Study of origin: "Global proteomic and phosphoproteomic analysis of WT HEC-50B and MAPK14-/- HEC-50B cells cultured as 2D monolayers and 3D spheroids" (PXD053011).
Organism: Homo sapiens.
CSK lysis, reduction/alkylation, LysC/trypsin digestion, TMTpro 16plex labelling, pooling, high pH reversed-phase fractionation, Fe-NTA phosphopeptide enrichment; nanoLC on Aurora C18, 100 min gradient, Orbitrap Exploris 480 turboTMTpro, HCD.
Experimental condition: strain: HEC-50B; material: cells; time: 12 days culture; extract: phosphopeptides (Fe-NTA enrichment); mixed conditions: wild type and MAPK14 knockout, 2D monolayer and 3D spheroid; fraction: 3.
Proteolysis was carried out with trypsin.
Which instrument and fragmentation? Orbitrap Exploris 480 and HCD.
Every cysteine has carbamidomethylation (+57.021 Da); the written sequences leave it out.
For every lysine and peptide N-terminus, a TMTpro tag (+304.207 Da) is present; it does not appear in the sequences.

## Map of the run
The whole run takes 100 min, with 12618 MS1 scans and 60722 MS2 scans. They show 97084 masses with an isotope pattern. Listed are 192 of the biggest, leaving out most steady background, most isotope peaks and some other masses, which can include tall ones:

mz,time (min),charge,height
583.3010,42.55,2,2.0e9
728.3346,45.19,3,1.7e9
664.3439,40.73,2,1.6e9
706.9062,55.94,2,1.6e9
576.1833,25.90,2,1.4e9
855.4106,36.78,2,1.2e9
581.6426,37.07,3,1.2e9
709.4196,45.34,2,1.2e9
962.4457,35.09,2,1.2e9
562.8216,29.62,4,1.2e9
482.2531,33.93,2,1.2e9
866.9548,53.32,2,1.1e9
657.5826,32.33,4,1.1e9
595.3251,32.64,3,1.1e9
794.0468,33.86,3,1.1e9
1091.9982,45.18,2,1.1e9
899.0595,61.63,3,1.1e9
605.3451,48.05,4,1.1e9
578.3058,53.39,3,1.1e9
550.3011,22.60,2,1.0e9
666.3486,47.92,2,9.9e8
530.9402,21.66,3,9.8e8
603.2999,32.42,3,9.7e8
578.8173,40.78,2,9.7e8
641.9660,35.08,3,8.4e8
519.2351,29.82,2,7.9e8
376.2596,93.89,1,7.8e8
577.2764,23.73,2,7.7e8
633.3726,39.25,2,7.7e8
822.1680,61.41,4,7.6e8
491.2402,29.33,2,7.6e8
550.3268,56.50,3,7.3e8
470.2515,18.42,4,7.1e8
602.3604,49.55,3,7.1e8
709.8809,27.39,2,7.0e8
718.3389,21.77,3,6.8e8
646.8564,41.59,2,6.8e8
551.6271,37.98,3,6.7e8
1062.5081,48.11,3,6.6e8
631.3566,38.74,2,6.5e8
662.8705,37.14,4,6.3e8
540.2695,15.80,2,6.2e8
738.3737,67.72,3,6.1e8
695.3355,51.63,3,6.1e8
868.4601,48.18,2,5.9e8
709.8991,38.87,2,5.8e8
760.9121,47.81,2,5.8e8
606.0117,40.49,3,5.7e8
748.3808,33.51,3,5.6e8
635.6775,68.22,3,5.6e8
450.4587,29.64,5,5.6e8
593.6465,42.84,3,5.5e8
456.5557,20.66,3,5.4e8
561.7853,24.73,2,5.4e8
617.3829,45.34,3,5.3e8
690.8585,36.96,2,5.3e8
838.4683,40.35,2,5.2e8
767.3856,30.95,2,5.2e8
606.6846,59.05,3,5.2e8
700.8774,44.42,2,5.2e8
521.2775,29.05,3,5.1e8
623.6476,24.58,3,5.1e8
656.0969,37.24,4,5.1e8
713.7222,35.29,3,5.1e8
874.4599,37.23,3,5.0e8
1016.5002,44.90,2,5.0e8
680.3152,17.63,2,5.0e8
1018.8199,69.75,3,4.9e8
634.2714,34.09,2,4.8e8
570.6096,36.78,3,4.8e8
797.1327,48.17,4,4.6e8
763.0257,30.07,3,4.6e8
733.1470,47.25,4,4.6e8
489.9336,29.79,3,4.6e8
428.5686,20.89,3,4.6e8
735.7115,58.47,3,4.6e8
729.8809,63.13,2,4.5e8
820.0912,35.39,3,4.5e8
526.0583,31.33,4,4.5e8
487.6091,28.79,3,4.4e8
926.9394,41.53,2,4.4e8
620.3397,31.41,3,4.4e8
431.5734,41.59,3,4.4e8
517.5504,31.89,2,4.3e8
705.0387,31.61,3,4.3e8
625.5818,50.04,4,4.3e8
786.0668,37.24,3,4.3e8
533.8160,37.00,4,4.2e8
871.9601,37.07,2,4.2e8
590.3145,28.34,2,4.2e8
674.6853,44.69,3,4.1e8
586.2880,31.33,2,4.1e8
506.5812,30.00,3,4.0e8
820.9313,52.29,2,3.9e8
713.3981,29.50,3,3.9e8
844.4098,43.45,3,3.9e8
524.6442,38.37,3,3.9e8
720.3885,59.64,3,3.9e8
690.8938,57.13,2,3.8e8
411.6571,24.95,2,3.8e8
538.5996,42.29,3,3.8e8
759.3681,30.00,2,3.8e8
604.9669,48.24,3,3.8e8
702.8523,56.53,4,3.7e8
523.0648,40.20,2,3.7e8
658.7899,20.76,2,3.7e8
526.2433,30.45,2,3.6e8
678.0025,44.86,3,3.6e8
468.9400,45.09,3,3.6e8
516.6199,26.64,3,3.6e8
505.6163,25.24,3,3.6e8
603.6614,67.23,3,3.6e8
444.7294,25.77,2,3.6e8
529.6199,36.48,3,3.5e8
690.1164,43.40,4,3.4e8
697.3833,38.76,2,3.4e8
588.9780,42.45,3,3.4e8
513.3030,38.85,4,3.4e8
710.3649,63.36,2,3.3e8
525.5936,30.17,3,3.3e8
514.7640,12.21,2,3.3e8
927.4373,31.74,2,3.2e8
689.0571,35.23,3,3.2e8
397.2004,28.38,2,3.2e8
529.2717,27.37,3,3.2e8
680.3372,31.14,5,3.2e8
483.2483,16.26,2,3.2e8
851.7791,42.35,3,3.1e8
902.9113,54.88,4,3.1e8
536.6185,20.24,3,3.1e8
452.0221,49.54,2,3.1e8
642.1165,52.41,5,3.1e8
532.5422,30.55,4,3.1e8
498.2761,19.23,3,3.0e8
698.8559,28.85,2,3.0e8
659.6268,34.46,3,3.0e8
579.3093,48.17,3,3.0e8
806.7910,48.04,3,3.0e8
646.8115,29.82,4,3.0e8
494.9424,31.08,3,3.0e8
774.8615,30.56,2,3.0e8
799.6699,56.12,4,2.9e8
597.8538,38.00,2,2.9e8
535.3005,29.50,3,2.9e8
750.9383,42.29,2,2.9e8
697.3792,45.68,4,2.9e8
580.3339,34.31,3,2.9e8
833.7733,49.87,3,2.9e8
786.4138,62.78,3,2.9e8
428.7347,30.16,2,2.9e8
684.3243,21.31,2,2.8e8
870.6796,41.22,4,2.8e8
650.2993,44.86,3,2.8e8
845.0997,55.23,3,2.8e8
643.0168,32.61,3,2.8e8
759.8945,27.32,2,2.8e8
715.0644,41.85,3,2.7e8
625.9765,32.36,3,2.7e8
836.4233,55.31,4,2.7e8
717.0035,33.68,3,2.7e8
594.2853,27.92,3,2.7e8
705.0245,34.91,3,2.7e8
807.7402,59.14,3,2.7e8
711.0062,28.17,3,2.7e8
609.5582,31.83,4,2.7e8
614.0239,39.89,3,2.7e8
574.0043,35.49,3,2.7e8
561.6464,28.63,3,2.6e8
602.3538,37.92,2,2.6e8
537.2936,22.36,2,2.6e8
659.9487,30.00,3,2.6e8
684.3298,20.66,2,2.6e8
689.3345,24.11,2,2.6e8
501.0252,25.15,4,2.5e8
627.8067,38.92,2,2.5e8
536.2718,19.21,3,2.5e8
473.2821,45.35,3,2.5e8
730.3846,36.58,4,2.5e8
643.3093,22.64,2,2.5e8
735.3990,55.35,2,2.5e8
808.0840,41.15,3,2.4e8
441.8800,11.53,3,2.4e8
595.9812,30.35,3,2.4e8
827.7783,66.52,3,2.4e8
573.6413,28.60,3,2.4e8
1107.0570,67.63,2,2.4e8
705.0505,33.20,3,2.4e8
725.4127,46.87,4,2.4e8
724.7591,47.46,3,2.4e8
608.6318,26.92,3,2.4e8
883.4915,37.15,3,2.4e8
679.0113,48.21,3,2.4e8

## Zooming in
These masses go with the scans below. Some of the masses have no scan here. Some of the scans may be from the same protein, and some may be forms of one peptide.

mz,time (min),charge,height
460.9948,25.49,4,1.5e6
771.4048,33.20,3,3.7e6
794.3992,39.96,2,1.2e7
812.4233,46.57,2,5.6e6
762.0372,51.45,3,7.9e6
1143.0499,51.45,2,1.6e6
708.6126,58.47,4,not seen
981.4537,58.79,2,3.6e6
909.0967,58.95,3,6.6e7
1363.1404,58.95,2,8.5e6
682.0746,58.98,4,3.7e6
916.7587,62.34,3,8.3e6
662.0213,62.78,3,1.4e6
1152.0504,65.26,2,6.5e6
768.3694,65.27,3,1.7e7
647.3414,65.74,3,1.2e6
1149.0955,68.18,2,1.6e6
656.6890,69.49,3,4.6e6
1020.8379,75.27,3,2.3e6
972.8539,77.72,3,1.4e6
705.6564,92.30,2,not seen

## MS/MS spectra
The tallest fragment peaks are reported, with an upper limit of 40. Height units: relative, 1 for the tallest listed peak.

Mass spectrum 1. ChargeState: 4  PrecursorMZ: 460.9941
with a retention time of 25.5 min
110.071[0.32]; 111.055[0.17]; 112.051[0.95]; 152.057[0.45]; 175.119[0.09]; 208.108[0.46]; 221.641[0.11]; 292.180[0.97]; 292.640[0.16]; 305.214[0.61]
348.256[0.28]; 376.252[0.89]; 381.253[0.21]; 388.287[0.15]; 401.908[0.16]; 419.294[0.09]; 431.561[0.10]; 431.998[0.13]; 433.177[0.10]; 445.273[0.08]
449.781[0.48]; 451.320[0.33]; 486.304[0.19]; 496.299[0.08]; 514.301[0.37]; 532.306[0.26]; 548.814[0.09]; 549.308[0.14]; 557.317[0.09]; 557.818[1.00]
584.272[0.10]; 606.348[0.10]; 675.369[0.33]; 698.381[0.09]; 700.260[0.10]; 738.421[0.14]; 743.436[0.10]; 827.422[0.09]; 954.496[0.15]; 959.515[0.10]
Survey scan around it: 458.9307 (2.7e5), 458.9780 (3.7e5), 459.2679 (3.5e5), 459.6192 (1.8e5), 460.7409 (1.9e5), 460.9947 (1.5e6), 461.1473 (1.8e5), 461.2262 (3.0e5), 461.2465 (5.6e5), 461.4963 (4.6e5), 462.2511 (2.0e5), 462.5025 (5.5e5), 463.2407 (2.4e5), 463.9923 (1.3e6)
Proposed peptides:
1. ASS[Phospho]PSEHGPRK, probability 65%
2. AS[Phospho]SPSEHGPRK, probability 30%
The site of the modification is ambiguous.
From: Three-prime repair exonuclease 1 (TREX1, Q9NSU2)
Interpreted peaks for the first candidate: {"110.071": "immonium H", "305.214": "whole tag", "348.256": "a1", "376.252": "b1", "381.253": "y4^2", "445.273": "b2-H2O", "449.781": "y5^2", "451.320": "y1", "514.301": "y6^2", "532.306": "b3-H3PO4", "548.814": "y7-H2O^2", "549.308": "y7-NH3^2", "557.818": "y7^2", "606.348": "y8^2"}

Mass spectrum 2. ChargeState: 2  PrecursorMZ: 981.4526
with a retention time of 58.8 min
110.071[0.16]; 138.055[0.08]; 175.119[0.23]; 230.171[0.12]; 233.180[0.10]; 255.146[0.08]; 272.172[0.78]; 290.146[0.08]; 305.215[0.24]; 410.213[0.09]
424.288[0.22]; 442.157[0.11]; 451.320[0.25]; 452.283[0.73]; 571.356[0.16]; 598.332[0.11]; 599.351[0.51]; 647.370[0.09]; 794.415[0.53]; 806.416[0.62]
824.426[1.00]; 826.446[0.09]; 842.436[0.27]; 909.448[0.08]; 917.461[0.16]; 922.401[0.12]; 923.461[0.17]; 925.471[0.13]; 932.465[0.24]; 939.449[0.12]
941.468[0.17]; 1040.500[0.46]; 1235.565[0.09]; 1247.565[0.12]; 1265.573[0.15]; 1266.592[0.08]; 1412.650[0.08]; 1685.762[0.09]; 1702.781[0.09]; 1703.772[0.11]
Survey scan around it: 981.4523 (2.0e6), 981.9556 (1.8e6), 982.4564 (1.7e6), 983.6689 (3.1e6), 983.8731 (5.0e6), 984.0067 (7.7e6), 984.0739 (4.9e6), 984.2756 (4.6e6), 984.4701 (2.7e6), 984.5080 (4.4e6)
Proposed peptides:
1. FFPNDDPEAVSS[Phospho]PR, probability 90%
2. FFPNDDPEAVS[Phospho]SPR, probability 5%
The site of the modification is ambiguous.
From: Ribosomal protein S6 kinase delta-1 (RPS6KC1, Q96S38)
Interpreted peaks for the first candidate: {"175.119": "y1", "255.146": "y2-NH3", "272.172": "y2", "305.215": "whole tag", "424.288": "a1", "442.157": "int PNDD", "452.283": "b1", "571.356": "a2", "598.332": "y6-H3PO4", "599.351": "b2", "824.426": "y8-H3PO4", "922.401": "y8", "925.471": "b5", "932.465": "precursor-H3PO4^2", "939.449": "y9-H3PO4", "1040.500": "b6", "1265.573": "y12-H3PO4", "1266.592": "b8", "1412.650": "y13-H3PO4"}

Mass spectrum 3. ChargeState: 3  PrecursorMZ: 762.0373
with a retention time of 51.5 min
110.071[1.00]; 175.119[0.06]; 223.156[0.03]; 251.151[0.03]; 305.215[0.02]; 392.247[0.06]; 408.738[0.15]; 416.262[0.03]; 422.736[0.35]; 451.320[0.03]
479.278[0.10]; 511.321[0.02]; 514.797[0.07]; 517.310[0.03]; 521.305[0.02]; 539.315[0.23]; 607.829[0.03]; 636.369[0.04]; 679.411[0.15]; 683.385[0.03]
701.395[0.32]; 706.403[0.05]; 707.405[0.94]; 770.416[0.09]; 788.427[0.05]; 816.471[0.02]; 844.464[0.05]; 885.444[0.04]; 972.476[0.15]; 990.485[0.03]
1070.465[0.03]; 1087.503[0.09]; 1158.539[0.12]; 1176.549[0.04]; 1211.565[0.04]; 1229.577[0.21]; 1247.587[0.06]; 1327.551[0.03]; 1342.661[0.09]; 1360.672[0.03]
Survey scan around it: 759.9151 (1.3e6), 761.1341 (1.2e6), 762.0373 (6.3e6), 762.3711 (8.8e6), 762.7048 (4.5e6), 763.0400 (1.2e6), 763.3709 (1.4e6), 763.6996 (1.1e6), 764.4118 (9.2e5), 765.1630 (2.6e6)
Proposed peptides:
1. SFPAHLAADSDS[Phospho]PSTQLR, probability 65%
2. SFPAHLAADS[Phospho]DSPSTQLR, probability 30%
The site of the modification is ambiguous.
From: Ribosomal protein S6 kinase delta-1 (RPS6KC1, Q96S38)
Interpreted peaks for the first candidate: {"110.071": "immonium H", "175.119": "y1", "223.156": "int HL-CO", "251.151": "int HL", "305.215": "whole tag", "392.247": "b1", "416.262": "y3", "422.736": "b5^2", "479.278": "b6^2", "511.321": "a2", "514.797": "b7^2", "517.310": "y4", "521.305": "b2-H2O", "539.315": "b2", "607.829": "b9^2", "636.369": "b3", "679.411": "a4", "683.385": "y6-H2O", "701.395": "y6", "707.405": "b4", "770.416": "y7-H3PO4", "816.471": "a5", "844.464": "b5", "885.444": "y8-H3PO4", "972.476": "y9-H3PO4", "1087.503": "y10-H3PO4", "1158.539": "y11-H3PO4", "1229.577": "y12-H3PO4", "1327.551": "y12", "1342.661": "y13-H3PO4"}

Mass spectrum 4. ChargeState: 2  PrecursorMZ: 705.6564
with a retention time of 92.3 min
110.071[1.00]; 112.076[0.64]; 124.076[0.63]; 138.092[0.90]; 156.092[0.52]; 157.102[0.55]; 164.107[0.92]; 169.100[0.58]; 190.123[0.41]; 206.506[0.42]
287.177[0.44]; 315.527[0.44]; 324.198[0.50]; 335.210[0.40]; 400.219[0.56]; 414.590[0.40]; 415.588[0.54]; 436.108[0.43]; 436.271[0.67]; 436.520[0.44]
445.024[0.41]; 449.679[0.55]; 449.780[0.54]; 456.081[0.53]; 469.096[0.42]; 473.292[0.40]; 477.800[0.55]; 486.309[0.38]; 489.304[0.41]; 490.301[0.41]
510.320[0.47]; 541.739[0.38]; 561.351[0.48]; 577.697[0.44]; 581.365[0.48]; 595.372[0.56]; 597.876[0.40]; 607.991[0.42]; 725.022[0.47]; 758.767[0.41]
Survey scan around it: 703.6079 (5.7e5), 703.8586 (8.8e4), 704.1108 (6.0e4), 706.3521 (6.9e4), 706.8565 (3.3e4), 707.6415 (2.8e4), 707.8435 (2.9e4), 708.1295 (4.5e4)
Proposed peptides: none found

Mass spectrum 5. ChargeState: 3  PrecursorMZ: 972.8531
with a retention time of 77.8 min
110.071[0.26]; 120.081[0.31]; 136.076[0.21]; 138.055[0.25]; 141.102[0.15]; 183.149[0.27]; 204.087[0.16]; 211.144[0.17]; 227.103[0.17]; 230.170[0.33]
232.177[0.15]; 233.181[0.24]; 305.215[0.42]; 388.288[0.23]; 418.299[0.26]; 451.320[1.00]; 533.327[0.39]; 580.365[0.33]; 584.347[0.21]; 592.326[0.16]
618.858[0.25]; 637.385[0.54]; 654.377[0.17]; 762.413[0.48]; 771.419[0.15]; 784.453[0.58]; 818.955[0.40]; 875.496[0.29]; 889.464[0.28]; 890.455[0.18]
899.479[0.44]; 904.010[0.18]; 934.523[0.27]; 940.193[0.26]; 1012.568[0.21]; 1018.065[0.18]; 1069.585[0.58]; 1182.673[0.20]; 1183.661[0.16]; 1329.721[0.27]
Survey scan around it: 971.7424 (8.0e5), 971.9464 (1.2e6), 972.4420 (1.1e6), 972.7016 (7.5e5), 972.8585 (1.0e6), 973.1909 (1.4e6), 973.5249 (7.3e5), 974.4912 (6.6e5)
Proposed peptides:
1. IDSKDS[Phospho]ASELLGLDFGEK, probability 95%
From: Ribosomal protein S6 kinase delta-1 (RPS6KC1, Q96S38)
Interpreted peaks: {"120.081": "immonium F", "305.215": "whole tag", "418.299": "b1", "451.320": "y1", "533.327": "b2", "580.365": "y2", "584.347": "b5^2", "618.858": "b6-H3PO4^2", "637.385": "y3", "654.377": "b7-H3PO4^2", "762.413": "b9-H3PO4^2", "784.453": "y4", "818.955": "b10-H3PO4^2", "875.496": "b11-H3PO4^2", "899.479": "y5", "904.010": "b12-H3PO4^2", "940.193": "precursor-H3PO4^3", "1012.568": "y6", "1018.065": "b14-H3PO4^2", "1069.585": "y7", "1182.673": "y8"}

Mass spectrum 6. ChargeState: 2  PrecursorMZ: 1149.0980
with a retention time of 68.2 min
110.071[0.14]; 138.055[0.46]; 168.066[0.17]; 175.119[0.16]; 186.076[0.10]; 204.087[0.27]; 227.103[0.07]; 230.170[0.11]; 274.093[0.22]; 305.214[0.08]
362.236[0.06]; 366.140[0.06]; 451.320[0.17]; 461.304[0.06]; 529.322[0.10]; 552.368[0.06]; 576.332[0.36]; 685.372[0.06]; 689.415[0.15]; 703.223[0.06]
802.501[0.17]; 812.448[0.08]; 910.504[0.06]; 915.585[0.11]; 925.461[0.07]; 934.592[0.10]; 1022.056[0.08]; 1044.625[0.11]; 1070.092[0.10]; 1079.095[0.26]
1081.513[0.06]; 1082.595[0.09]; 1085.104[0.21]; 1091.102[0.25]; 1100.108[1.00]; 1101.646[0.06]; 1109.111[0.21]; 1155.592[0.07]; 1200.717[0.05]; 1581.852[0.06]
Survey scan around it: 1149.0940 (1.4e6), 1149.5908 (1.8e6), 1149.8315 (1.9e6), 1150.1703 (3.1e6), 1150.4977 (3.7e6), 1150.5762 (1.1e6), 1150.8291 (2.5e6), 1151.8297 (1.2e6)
Proposed peptides:
1. GVDLLLEGVQGESS[Phospho]PTRR, probability 80%
2. GVDLLLEGVQGES[Phospho]SPTRR, probability 15%
The site of the modification is ambiguous.
From: Ribosomal protein S6 kinase delta-1 (RPS6KC1, Q96S38)
Interpreted peaks for the first candidate: {"175.119": "y1", "305.214": "whole tag", "362.236": "b1", "461.304": "b2", "529.322": "y4", "576.332": "b3", "685.372": "y6-H3PO4", "689.415": "b4", "802.501": "b5", "812.448": "y15-H3PO4^2", "915.585": "b6", "1044.625": "b7", "1100.108": "precursor-H3PO4^2", "1101.646": "b8", "1155.592": "y11-H3PO4", "1200.717": "b9"}

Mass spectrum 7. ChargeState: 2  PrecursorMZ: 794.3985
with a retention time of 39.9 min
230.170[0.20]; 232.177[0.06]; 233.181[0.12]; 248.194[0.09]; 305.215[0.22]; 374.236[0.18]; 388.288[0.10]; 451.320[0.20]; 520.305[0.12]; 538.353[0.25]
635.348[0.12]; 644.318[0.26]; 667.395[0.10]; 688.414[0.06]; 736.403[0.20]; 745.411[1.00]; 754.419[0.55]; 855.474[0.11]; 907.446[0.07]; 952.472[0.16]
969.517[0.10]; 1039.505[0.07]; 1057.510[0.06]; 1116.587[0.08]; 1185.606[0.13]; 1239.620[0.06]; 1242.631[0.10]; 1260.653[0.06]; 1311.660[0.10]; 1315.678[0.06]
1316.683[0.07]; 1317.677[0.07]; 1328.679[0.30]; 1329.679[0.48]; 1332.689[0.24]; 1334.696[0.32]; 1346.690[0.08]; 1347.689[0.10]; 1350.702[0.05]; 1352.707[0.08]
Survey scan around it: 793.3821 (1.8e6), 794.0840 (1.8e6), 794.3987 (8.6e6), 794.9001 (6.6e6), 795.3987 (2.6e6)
Proposed peptides:
1. S[Phospho]FNTSESK, probability 99%
From: Ribosomal protein S6 kinase delta-1 (RPS6KC1, Q96S38)
Interpreted peaks: {"305.215": "whole tag", "451.320": "y1", "538.353": "y2", "635.348": "b3-H3PO4", "667.395": "y3", "736.403": "b4-H3PO4", "745.411": "precursor-H3PO4^2", "855.474": "y5", "952.472": "b6-H3PO4", "969.517": "y6", "1039.505": "b7-H3PO4", "1116.587": "y7"}

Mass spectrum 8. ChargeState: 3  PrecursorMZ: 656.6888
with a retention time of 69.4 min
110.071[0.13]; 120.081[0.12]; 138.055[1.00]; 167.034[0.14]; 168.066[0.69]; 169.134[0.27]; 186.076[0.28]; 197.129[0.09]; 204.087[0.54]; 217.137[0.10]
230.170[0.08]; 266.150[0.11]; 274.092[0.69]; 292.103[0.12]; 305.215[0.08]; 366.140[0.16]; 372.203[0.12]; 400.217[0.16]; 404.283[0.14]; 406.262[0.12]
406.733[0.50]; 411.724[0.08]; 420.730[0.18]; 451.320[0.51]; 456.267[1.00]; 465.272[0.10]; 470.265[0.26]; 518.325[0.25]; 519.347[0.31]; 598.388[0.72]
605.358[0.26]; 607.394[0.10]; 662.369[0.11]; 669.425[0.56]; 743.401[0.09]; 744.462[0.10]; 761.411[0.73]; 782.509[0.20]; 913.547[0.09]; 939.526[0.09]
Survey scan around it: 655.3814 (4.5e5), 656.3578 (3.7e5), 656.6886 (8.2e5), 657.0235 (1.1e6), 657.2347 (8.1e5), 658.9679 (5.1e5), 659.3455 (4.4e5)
Proposed peptides:
1. VNSSS[Phospho]PVMLAFK, probability 75%
2. VNSS[Phospho]SPVMLAFK, probability 25%
The site of the modification is ambiguous.
From: Translin-associated protein X (TSNAX, Q99598)
Interpreted peaks for the first candidate: {"120.081": "immonium F", "305.215": "whole tag", "404.283": "b1", "451.320": "y1", "518.325": "b2", "598.388": "y2", "605.358": "b3", "669.425": "y3", "761.411": "b5-H3PO4", "782.509": "y4", "913.547": "y5"}

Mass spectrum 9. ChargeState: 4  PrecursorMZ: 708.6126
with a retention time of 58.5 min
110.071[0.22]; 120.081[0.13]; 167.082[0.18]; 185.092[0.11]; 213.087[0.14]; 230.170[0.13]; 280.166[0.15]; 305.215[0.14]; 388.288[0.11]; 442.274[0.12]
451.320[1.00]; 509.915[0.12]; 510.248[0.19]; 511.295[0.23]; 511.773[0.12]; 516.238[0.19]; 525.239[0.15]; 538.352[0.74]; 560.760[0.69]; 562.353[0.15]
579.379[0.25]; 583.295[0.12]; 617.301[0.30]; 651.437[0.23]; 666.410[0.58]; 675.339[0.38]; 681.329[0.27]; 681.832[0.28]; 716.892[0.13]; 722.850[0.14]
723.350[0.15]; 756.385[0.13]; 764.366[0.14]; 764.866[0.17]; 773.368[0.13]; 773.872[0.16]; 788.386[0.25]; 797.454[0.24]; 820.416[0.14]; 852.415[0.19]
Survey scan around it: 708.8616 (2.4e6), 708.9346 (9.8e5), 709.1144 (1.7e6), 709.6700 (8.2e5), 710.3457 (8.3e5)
Proposed peptides:
1. HS[Phospho]PAGSQALQTTAASELMSQK, probability 85%
2. HSPAGS[Phospho]QALQTTAASELMSQK, probability 10%
The site of the modification is ambiguous.
From: NF-X1-type zinc finger protein NFXL1 (NFXL1, Q6ZNB6)
Interpreted peaks for the first candidate: {"110.071": "immonium H", "305.215": "whole tag", "442.274": "b1", "451.320": "y1", "511.295": "b2-H3PO4", "511.773": "b8-H3PO4^2", "516.238": "b7-H2O^2", "525.239": "b7^2", "560.760": "b8^2", "562.353": "y2-NH3", "579.379": "y2", "617.301": "b9^2", "666.410": "y3", "681.329": "b10^2", "681.832": "b10^2 iso1", "722.850": "b11-H2O^2", "723.350": "b11-H2O^2 iso1", "773.368": "b12-H2O^2", "773.872": "b12-NH3^2", "797.454": "y4"}

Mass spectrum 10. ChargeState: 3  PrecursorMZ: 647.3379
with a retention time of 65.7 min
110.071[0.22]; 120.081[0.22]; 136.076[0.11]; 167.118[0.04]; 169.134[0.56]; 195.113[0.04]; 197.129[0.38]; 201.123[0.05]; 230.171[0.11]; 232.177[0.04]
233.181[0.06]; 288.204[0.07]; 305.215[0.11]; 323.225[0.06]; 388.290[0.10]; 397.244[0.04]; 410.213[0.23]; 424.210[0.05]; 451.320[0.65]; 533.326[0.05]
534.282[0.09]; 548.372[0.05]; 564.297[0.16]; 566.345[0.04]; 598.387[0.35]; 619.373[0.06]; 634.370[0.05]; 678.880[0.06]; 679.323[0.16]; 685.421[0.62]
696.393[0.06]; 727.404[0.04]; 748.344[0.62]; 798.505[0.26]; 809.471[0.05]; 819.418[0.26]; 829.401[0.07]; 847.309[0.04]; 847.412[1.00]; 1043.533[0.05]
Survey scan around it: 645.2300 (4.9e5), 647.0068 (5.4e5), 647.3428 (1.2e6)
Proposed peptides:
1. GSDDS[Phospho]VPVISFK as its M+1 isotope, probability 90%
From: Ribosomal protein S6 kinase delta-1 (RPS6KC1, Q96S38)
Interpreted peaks: {"120.081": "immonium F", "169.134": "int VP-CO", "197.129": "int VP", "201.123": "int IS", "305.215": "whole tag", "397.244": "int PVIS", "451.320": "y1", "564.297": "b3", "598.387": "y2", "679.323": "b4", "685.421": "y3", "748.344": "b5-H3PO4", "798.505": "y4", "847.412": "b6-H3PO4", "1043.533": "b8-H3PO4"}

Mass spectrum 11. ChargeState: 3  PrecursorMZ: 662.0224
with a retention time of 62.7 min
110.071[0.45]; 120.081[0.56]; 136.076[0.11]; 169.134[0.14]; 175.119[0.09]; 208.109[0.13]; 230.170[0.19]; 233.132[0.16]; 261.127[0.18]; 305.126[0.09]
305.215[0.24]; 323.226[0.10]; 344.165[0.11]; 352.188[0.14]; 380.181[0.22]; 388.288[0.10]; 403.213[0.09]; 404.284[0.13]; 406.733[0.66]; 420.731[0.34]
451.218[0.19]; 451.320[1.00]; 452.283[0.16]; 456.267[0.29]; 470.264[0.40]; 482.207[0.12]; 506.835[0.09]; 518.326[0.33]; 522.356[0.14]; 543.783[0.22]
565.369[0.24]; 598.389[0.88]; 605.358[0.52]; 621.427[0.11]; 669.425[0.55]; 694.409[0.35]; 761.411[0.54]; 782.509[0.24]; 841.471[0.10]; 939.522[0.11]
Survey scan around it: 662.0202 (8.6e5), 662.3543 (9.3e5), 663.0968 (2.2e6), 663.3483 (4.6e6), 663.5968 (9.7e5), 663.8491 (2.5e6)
Proposed peptides:
1. VNSSS[Phospho]PVM[Oxidation]LAFK, probability 85%
2. VNSS[Phospho]SPVM[Oxidation]LAFK, probability 15%
The site of the modification is ambiguous.
From: Translin-associated protein X (TSNAX, Q99598)
Interpreted peaks for the first candidate: {"120.081": "immonium F", "233.132": "int M[Oxidation]L-CO", "261.127": "int M[Oxidation]L", "305.215": "whole tag", "344.165": "int PVM[Oxidation]", "404.284": "b1", "451.320": "y1", "518.326": "b2", "598.389": "y2", "605.358": "b3", "669.425": "y3", "761.411": "b5-H3PO4", "782.509": "y4"}

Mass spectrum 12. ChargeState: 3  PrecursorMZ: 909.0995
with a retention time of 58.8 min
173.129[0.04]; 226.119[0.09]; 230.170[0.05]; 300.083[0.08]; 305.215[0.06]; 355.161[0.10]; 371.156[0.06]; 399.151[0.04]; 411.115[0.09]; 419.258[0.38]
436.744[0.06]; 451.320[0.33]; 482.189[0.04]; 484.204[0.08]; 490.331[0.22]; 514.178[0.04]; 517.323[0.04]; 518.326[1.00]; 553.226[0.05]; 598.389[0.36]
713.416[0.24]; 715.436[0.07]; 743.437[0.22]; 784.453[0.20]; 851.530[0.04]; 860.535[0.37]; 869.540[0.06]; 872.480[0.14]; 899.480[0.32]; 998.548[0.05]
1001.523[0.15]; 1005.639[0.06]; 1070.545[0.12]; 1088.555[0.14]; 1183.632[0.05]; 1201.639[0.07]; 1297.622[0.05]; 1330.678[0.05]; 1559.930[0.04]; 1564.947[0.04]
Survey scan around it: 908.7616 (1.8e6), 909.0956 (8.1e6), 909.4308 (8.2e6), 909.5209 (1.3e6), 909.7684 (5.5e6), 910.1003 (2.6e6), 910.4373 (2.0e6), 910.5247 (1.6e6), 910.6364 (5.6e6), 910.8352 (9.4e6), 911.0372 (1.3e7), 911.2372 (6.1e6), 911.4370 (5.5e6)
Proposed peptides:
1. NVPQEESLEDS[Phospho]DVDADFK, probability 99%
From: Importin subunit alpha-4 (KPNA3, O00505)
Interpreted peaks: {"226.119": "int PQ", "305.215": "whole tag", "355.161": "int PQE", "419.258": "b1", "451.320": "y1", "484.204": "int PQEE", "490.331": "a2", "518.326": "b2", "598.389": "y2", "713.416": "y3", "743.437": "b4", "784.453": "y4", "872.480": "b5", "899.480": "y5", "998.548": "y6", "1001.523": "b6", "1070.545": "b7-H2O", "1088.555": "b7", "1183.632": "b8-H2O", "1201.639": "b8", "1297.622": "y9-H3PO4", "1330.678": "b9"}

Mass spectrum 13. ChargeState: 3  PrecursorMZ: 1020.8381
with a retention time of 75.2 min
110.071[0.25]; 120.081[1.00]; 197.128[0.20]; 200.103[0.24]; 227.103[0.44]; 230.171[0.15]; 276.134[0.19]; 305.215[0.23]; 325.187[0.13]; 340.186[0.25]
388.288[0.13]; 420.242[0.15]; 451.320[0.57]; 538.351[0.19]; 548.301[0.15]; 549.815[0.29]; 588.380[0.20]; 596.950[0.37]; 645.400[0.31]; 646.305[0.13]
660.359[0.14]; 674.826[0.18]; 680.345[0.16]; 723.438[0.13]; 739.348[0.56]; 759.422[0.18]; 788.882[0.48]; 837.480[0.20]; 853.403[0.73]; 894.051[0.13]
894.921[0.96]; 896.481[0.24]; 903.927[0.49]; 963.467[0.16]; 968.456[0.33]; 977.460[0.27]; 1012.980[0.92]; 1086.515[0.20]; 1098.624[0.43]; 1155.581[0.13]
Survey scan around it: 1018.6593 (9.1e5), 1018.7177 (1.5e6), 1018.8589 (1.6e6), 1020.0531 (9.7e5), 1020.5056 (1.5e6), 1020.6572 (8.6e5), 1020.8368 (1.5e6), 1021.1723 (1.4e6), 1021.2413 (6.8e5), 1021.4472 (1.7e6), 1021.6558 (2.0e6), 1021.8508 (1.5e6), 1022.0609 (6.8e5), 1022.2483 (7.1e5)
Proposed peptides:
1. TFGLNLS[Phospho]SDSSALGAVASDSEQSK as its M+1 isotope, probability 35%
2. TFGLNLSS[Phospho]DSSALGAVASDSEQSK as its M+1 isotope, probability 15%
3. TFGLNLSSDS[Phospho]SALGAVASDSEQSK as its M+1 isotope, probability 5%
The site of the modification is ambiguous.
From: Ribosomal protein S6 kinase delta-1 (RPS6KC1, Q96S38), if the peptide is right
Interpreted peaks for the first candidate: {"120.081": "immonium F", "305.215": "whole tag", "451.320": "y1", "538.351": "y2", "723.438": "b4", "837.480": "b5", "963.467": "y17-NH3^2", "1155.581": "y8"}

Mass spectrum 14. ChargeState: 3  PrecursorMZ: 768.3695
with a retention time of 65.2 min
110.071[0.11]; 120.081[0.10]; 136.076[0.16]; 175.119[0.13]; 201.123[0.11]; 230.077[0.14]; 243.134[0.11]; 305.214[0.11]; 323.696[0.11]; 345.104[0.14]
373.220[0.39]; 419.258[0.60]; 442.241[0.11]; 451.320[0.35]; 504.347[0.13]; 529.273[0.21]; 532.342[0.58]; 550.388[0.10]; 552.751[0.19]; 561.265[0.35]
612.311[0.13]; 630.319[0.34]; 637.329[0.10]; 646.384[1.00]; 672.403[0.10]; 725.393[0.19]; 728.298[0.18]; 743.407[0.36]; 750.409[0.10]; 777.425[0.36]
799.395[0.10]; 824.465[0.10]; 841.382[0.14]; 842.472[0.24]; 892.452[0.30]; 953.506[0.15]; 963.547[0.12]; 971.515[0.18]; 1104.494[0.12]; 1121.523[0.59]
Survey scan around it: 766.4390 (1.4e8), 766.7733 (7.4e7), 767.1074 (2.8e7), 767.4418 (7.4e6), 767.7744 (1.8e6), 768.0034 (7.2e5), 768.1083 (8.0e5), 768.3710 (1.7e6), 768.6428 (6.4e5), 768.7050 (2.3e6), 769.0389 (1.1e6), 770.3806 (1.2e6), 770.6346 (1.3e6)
Proposed peptides:
1. NINMDNDLEVLTSS[Phospho]PTR, probability 98%
From: Ubiquitin carboxyl-terminal hydrolase 16 (USP16, Q9Y5T5)
Interpreted peaks: {"175.119": "y1", "230.077": "int DN", "243.134": "int LE", "305.214": "whole tag", "345.104": "int DND", "373.220": "y3", "419.258": "b1", "442.241": "y4-H3PO4", "504.347": "a2", "529.273": "y5-H3PO4", "532.342": "b2", "630.319": "y6-H3PO4", "646.384": "b3", "728.298": "y6", "743.407": "y7-H3PO4", "777.425": "b4", "841.382": "y7", "842.472": "y8-H3PO4", "892.452": "b5", "971.515": "y9-H3PO4", "1104.494": "b7-NH3", "1121.523": "b7"}

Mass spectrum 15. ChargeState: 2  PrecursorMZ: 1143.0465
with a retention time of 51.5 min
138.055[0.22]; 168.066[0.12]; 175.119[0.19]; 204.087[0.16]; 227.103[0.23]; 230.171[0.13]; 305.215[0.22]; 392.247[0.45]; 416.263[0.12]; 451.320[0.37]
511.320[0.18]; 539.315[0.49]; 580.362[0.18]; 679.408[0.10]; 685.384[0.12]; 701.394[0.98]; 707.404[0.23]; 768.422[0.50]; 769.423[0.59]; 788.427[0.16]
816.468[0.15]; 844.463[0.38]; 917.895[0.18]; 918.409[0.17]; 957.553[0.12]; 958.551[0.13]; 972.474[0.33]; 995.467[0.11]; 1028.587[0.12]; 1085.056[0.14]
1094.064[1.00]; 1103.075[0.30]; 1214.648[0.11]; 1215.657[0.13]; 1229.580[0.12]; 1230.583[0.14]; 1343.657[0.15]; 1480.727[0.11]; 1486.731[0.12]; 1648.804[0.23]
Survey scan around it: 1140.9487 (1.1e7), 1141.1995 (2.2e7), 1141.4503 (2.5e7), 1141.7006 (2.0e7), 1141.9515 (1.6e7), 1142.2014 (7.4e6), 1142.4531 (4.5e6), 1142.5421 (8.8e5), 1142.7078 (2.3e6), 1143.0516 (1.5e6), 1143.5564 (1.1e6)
Proposed peptides:
1. SFPAHLAADS[Phospho]DSPSTQLR as its M+1 isotope, probability 90%
2. SFPAHLAADSDS[Phospho]PSTQLR as its M+1 isotope, probability 5%
The site of the modification is ambiguous.
From: Ribosomal protein S6 kinase delta-1 (RPS6KC1, Q96S38)
Interpreted peaks for the first candidate: {"175.119": "y1", "305.215": "whole tag", "392.247": "b1", "416.263": "y3", "511.320": "a2", "539.315": "b2", "679.408": "a4", "701.394": "y6", "707.404": "b4", "788.427": "y7", "816.468": "a5", "844.463": "b5", "957.553": "b6", "958.551": "b6 iso1", "972.474": "y9-H3PO4", "1028.587": "b7", "1214.648": "b9", "1215.657": "b9 iso1", "1229.580": "y12-H3PO4", "1230.583": "y12-H3PO4 iso1"}

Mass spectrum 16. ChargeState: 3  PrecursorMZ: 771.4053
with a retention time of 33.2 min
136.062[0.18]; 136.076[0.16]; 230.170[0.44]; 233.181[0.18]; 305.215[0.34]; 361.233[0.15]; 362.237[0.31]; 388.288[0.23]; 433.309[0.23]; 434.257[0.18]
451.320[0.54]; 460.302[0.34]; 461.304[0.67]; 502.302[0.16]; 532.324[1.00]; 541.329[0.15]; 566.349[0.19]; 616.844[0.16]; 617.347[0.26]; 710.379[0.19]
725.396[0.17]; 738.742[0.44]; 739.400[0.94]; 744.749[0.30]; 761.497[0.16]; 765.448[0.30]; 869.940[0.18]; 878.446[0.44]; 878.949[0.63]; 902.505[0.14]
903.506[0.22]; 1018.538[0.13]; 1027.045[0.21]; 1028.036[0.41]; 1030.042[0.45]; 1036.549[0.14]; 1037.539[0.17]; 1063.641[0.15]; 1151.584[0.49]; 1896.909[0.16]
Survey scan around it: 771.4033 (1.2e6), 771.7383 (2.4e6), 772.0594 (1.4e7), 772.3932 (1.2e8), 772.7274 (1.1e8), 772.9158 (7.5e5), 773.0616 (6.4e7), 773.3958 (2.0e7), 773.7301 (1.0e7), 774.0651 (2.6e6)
Proposed peptides:
1. ENKT[Phospho]PSSDAQDK, probability 90%
From: Translin-associated protein X (TSNAX, Q99598)
Interpreted peaks: {"305.215": "whole tag", "433.309": "y1-H2O", "434.257": "b1", "451.320": "y1", "532.324": "b4-H3PO4^2", "566.349": "y2", "725.396": "b8-H3PO4^2", "738.742": "precursor-H3PO4^3", "765.448": "y4", "1063.641": "b4-H3PO4", "1151.584": "y8"}

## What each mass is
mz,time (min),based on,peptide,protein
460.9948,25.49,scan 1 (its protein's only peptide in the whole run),ASS[Phospho]PSEHGPRK (site uncertain),TREX1 (rests on one peptide)
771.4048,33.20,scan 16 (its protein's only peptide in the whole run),ENKT[Phospho]PSSDAQDK,TSNAX (rests on one peptide)
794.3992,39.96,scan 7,S[Phospho]FNTSESK,RPS6KC1
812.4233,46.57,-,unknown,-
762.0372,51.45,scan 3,SFPAHLAADSDS[Phospho]PSTQLR (site uncertain),RPS6KC1
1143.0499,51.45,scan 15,SFPAHLAADS[Phospho]DSPSTQLR as its M+1 isotope (site uncertain),RPS6KC1
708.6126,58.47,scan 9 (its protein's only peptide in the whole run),HS[Phospho]PAGSQALQTTAASELMSQK (site uncertain),NFXL1 (rests on one peptide)
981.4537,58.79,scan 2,FFPNDDPEAVSS[Phospho]PR (site uncertain),RPS6KC1
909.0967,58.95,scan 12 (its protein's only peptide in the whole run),NVPQEESLEDS[Phospho]DVDADFK,KPNA3 (rests on one peptide)
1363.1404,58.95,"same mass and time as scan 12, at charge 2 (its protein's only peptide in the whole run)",NVPQEESLEDS[Phospho]DVDADFK,KPNA3 (rests on one peptide)
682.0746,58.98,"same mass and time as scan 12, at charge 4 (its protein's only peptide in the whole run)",NVPQEESLEDS[Phospho]DVDADFK,KPNA3 (rests on one peptide)
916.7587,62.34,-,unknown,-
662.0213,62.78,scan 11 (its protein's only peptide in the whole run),VNSSS[Phospho]PVM[Oxidation]LAFK (site uncertain),TSNAX (rests on one peptide)
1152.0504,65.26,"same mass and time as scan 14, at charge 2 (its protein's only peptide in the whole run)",NINMDNDLEVLTSS[Phospho]PTR,USP16 (rests on one peptide)
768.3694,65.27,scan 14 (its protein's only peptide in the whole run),NINMDNDLEVLTSS[Phospho]PTR,USP16 (rests on one peptide)
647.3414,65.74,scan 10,GSDDS[Phospho]VPVISFK as its M+1 isotope,RPS6KC1
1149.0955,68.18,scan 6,GVDLLLEGVQGESS[Phospho]PTRR (site uncertain),RPS6KC1
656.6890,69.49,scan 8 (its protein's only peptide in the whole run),VNSSS[Phospho]PVMLAFK (site uncertain),TSNAX (rests on one peptide)
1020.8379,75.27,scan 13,TFGLNLS[Phospho]SDSSALGAVASDSEQSK as its M+1 isotope (only a guess),"RPS6KC1, if the peptide is right"
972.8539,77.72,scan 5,IDSKDS[Phospho]ASELLGLDFGEK,RPS6KC1
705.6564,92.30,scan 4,unknown,-

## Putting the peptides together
- Scans 2, 3, 5, 6, 7, 10 and 15: 6 peptides of Ribosomal protein S6 kinase delta-1 (RPS6KC1, Q96S38). These scans cover residues 269-286, 549-566, 572-585, 603-620, 644-651 and 663-674 of its 1066 residues. Scan 13 may belong here too.
- Scans 8, 11 and 16: 2 peptides of Translin-associated protein X (TSNAX, Q99598). These scans cover residues 29-40 and 162-173 of its 290 residues.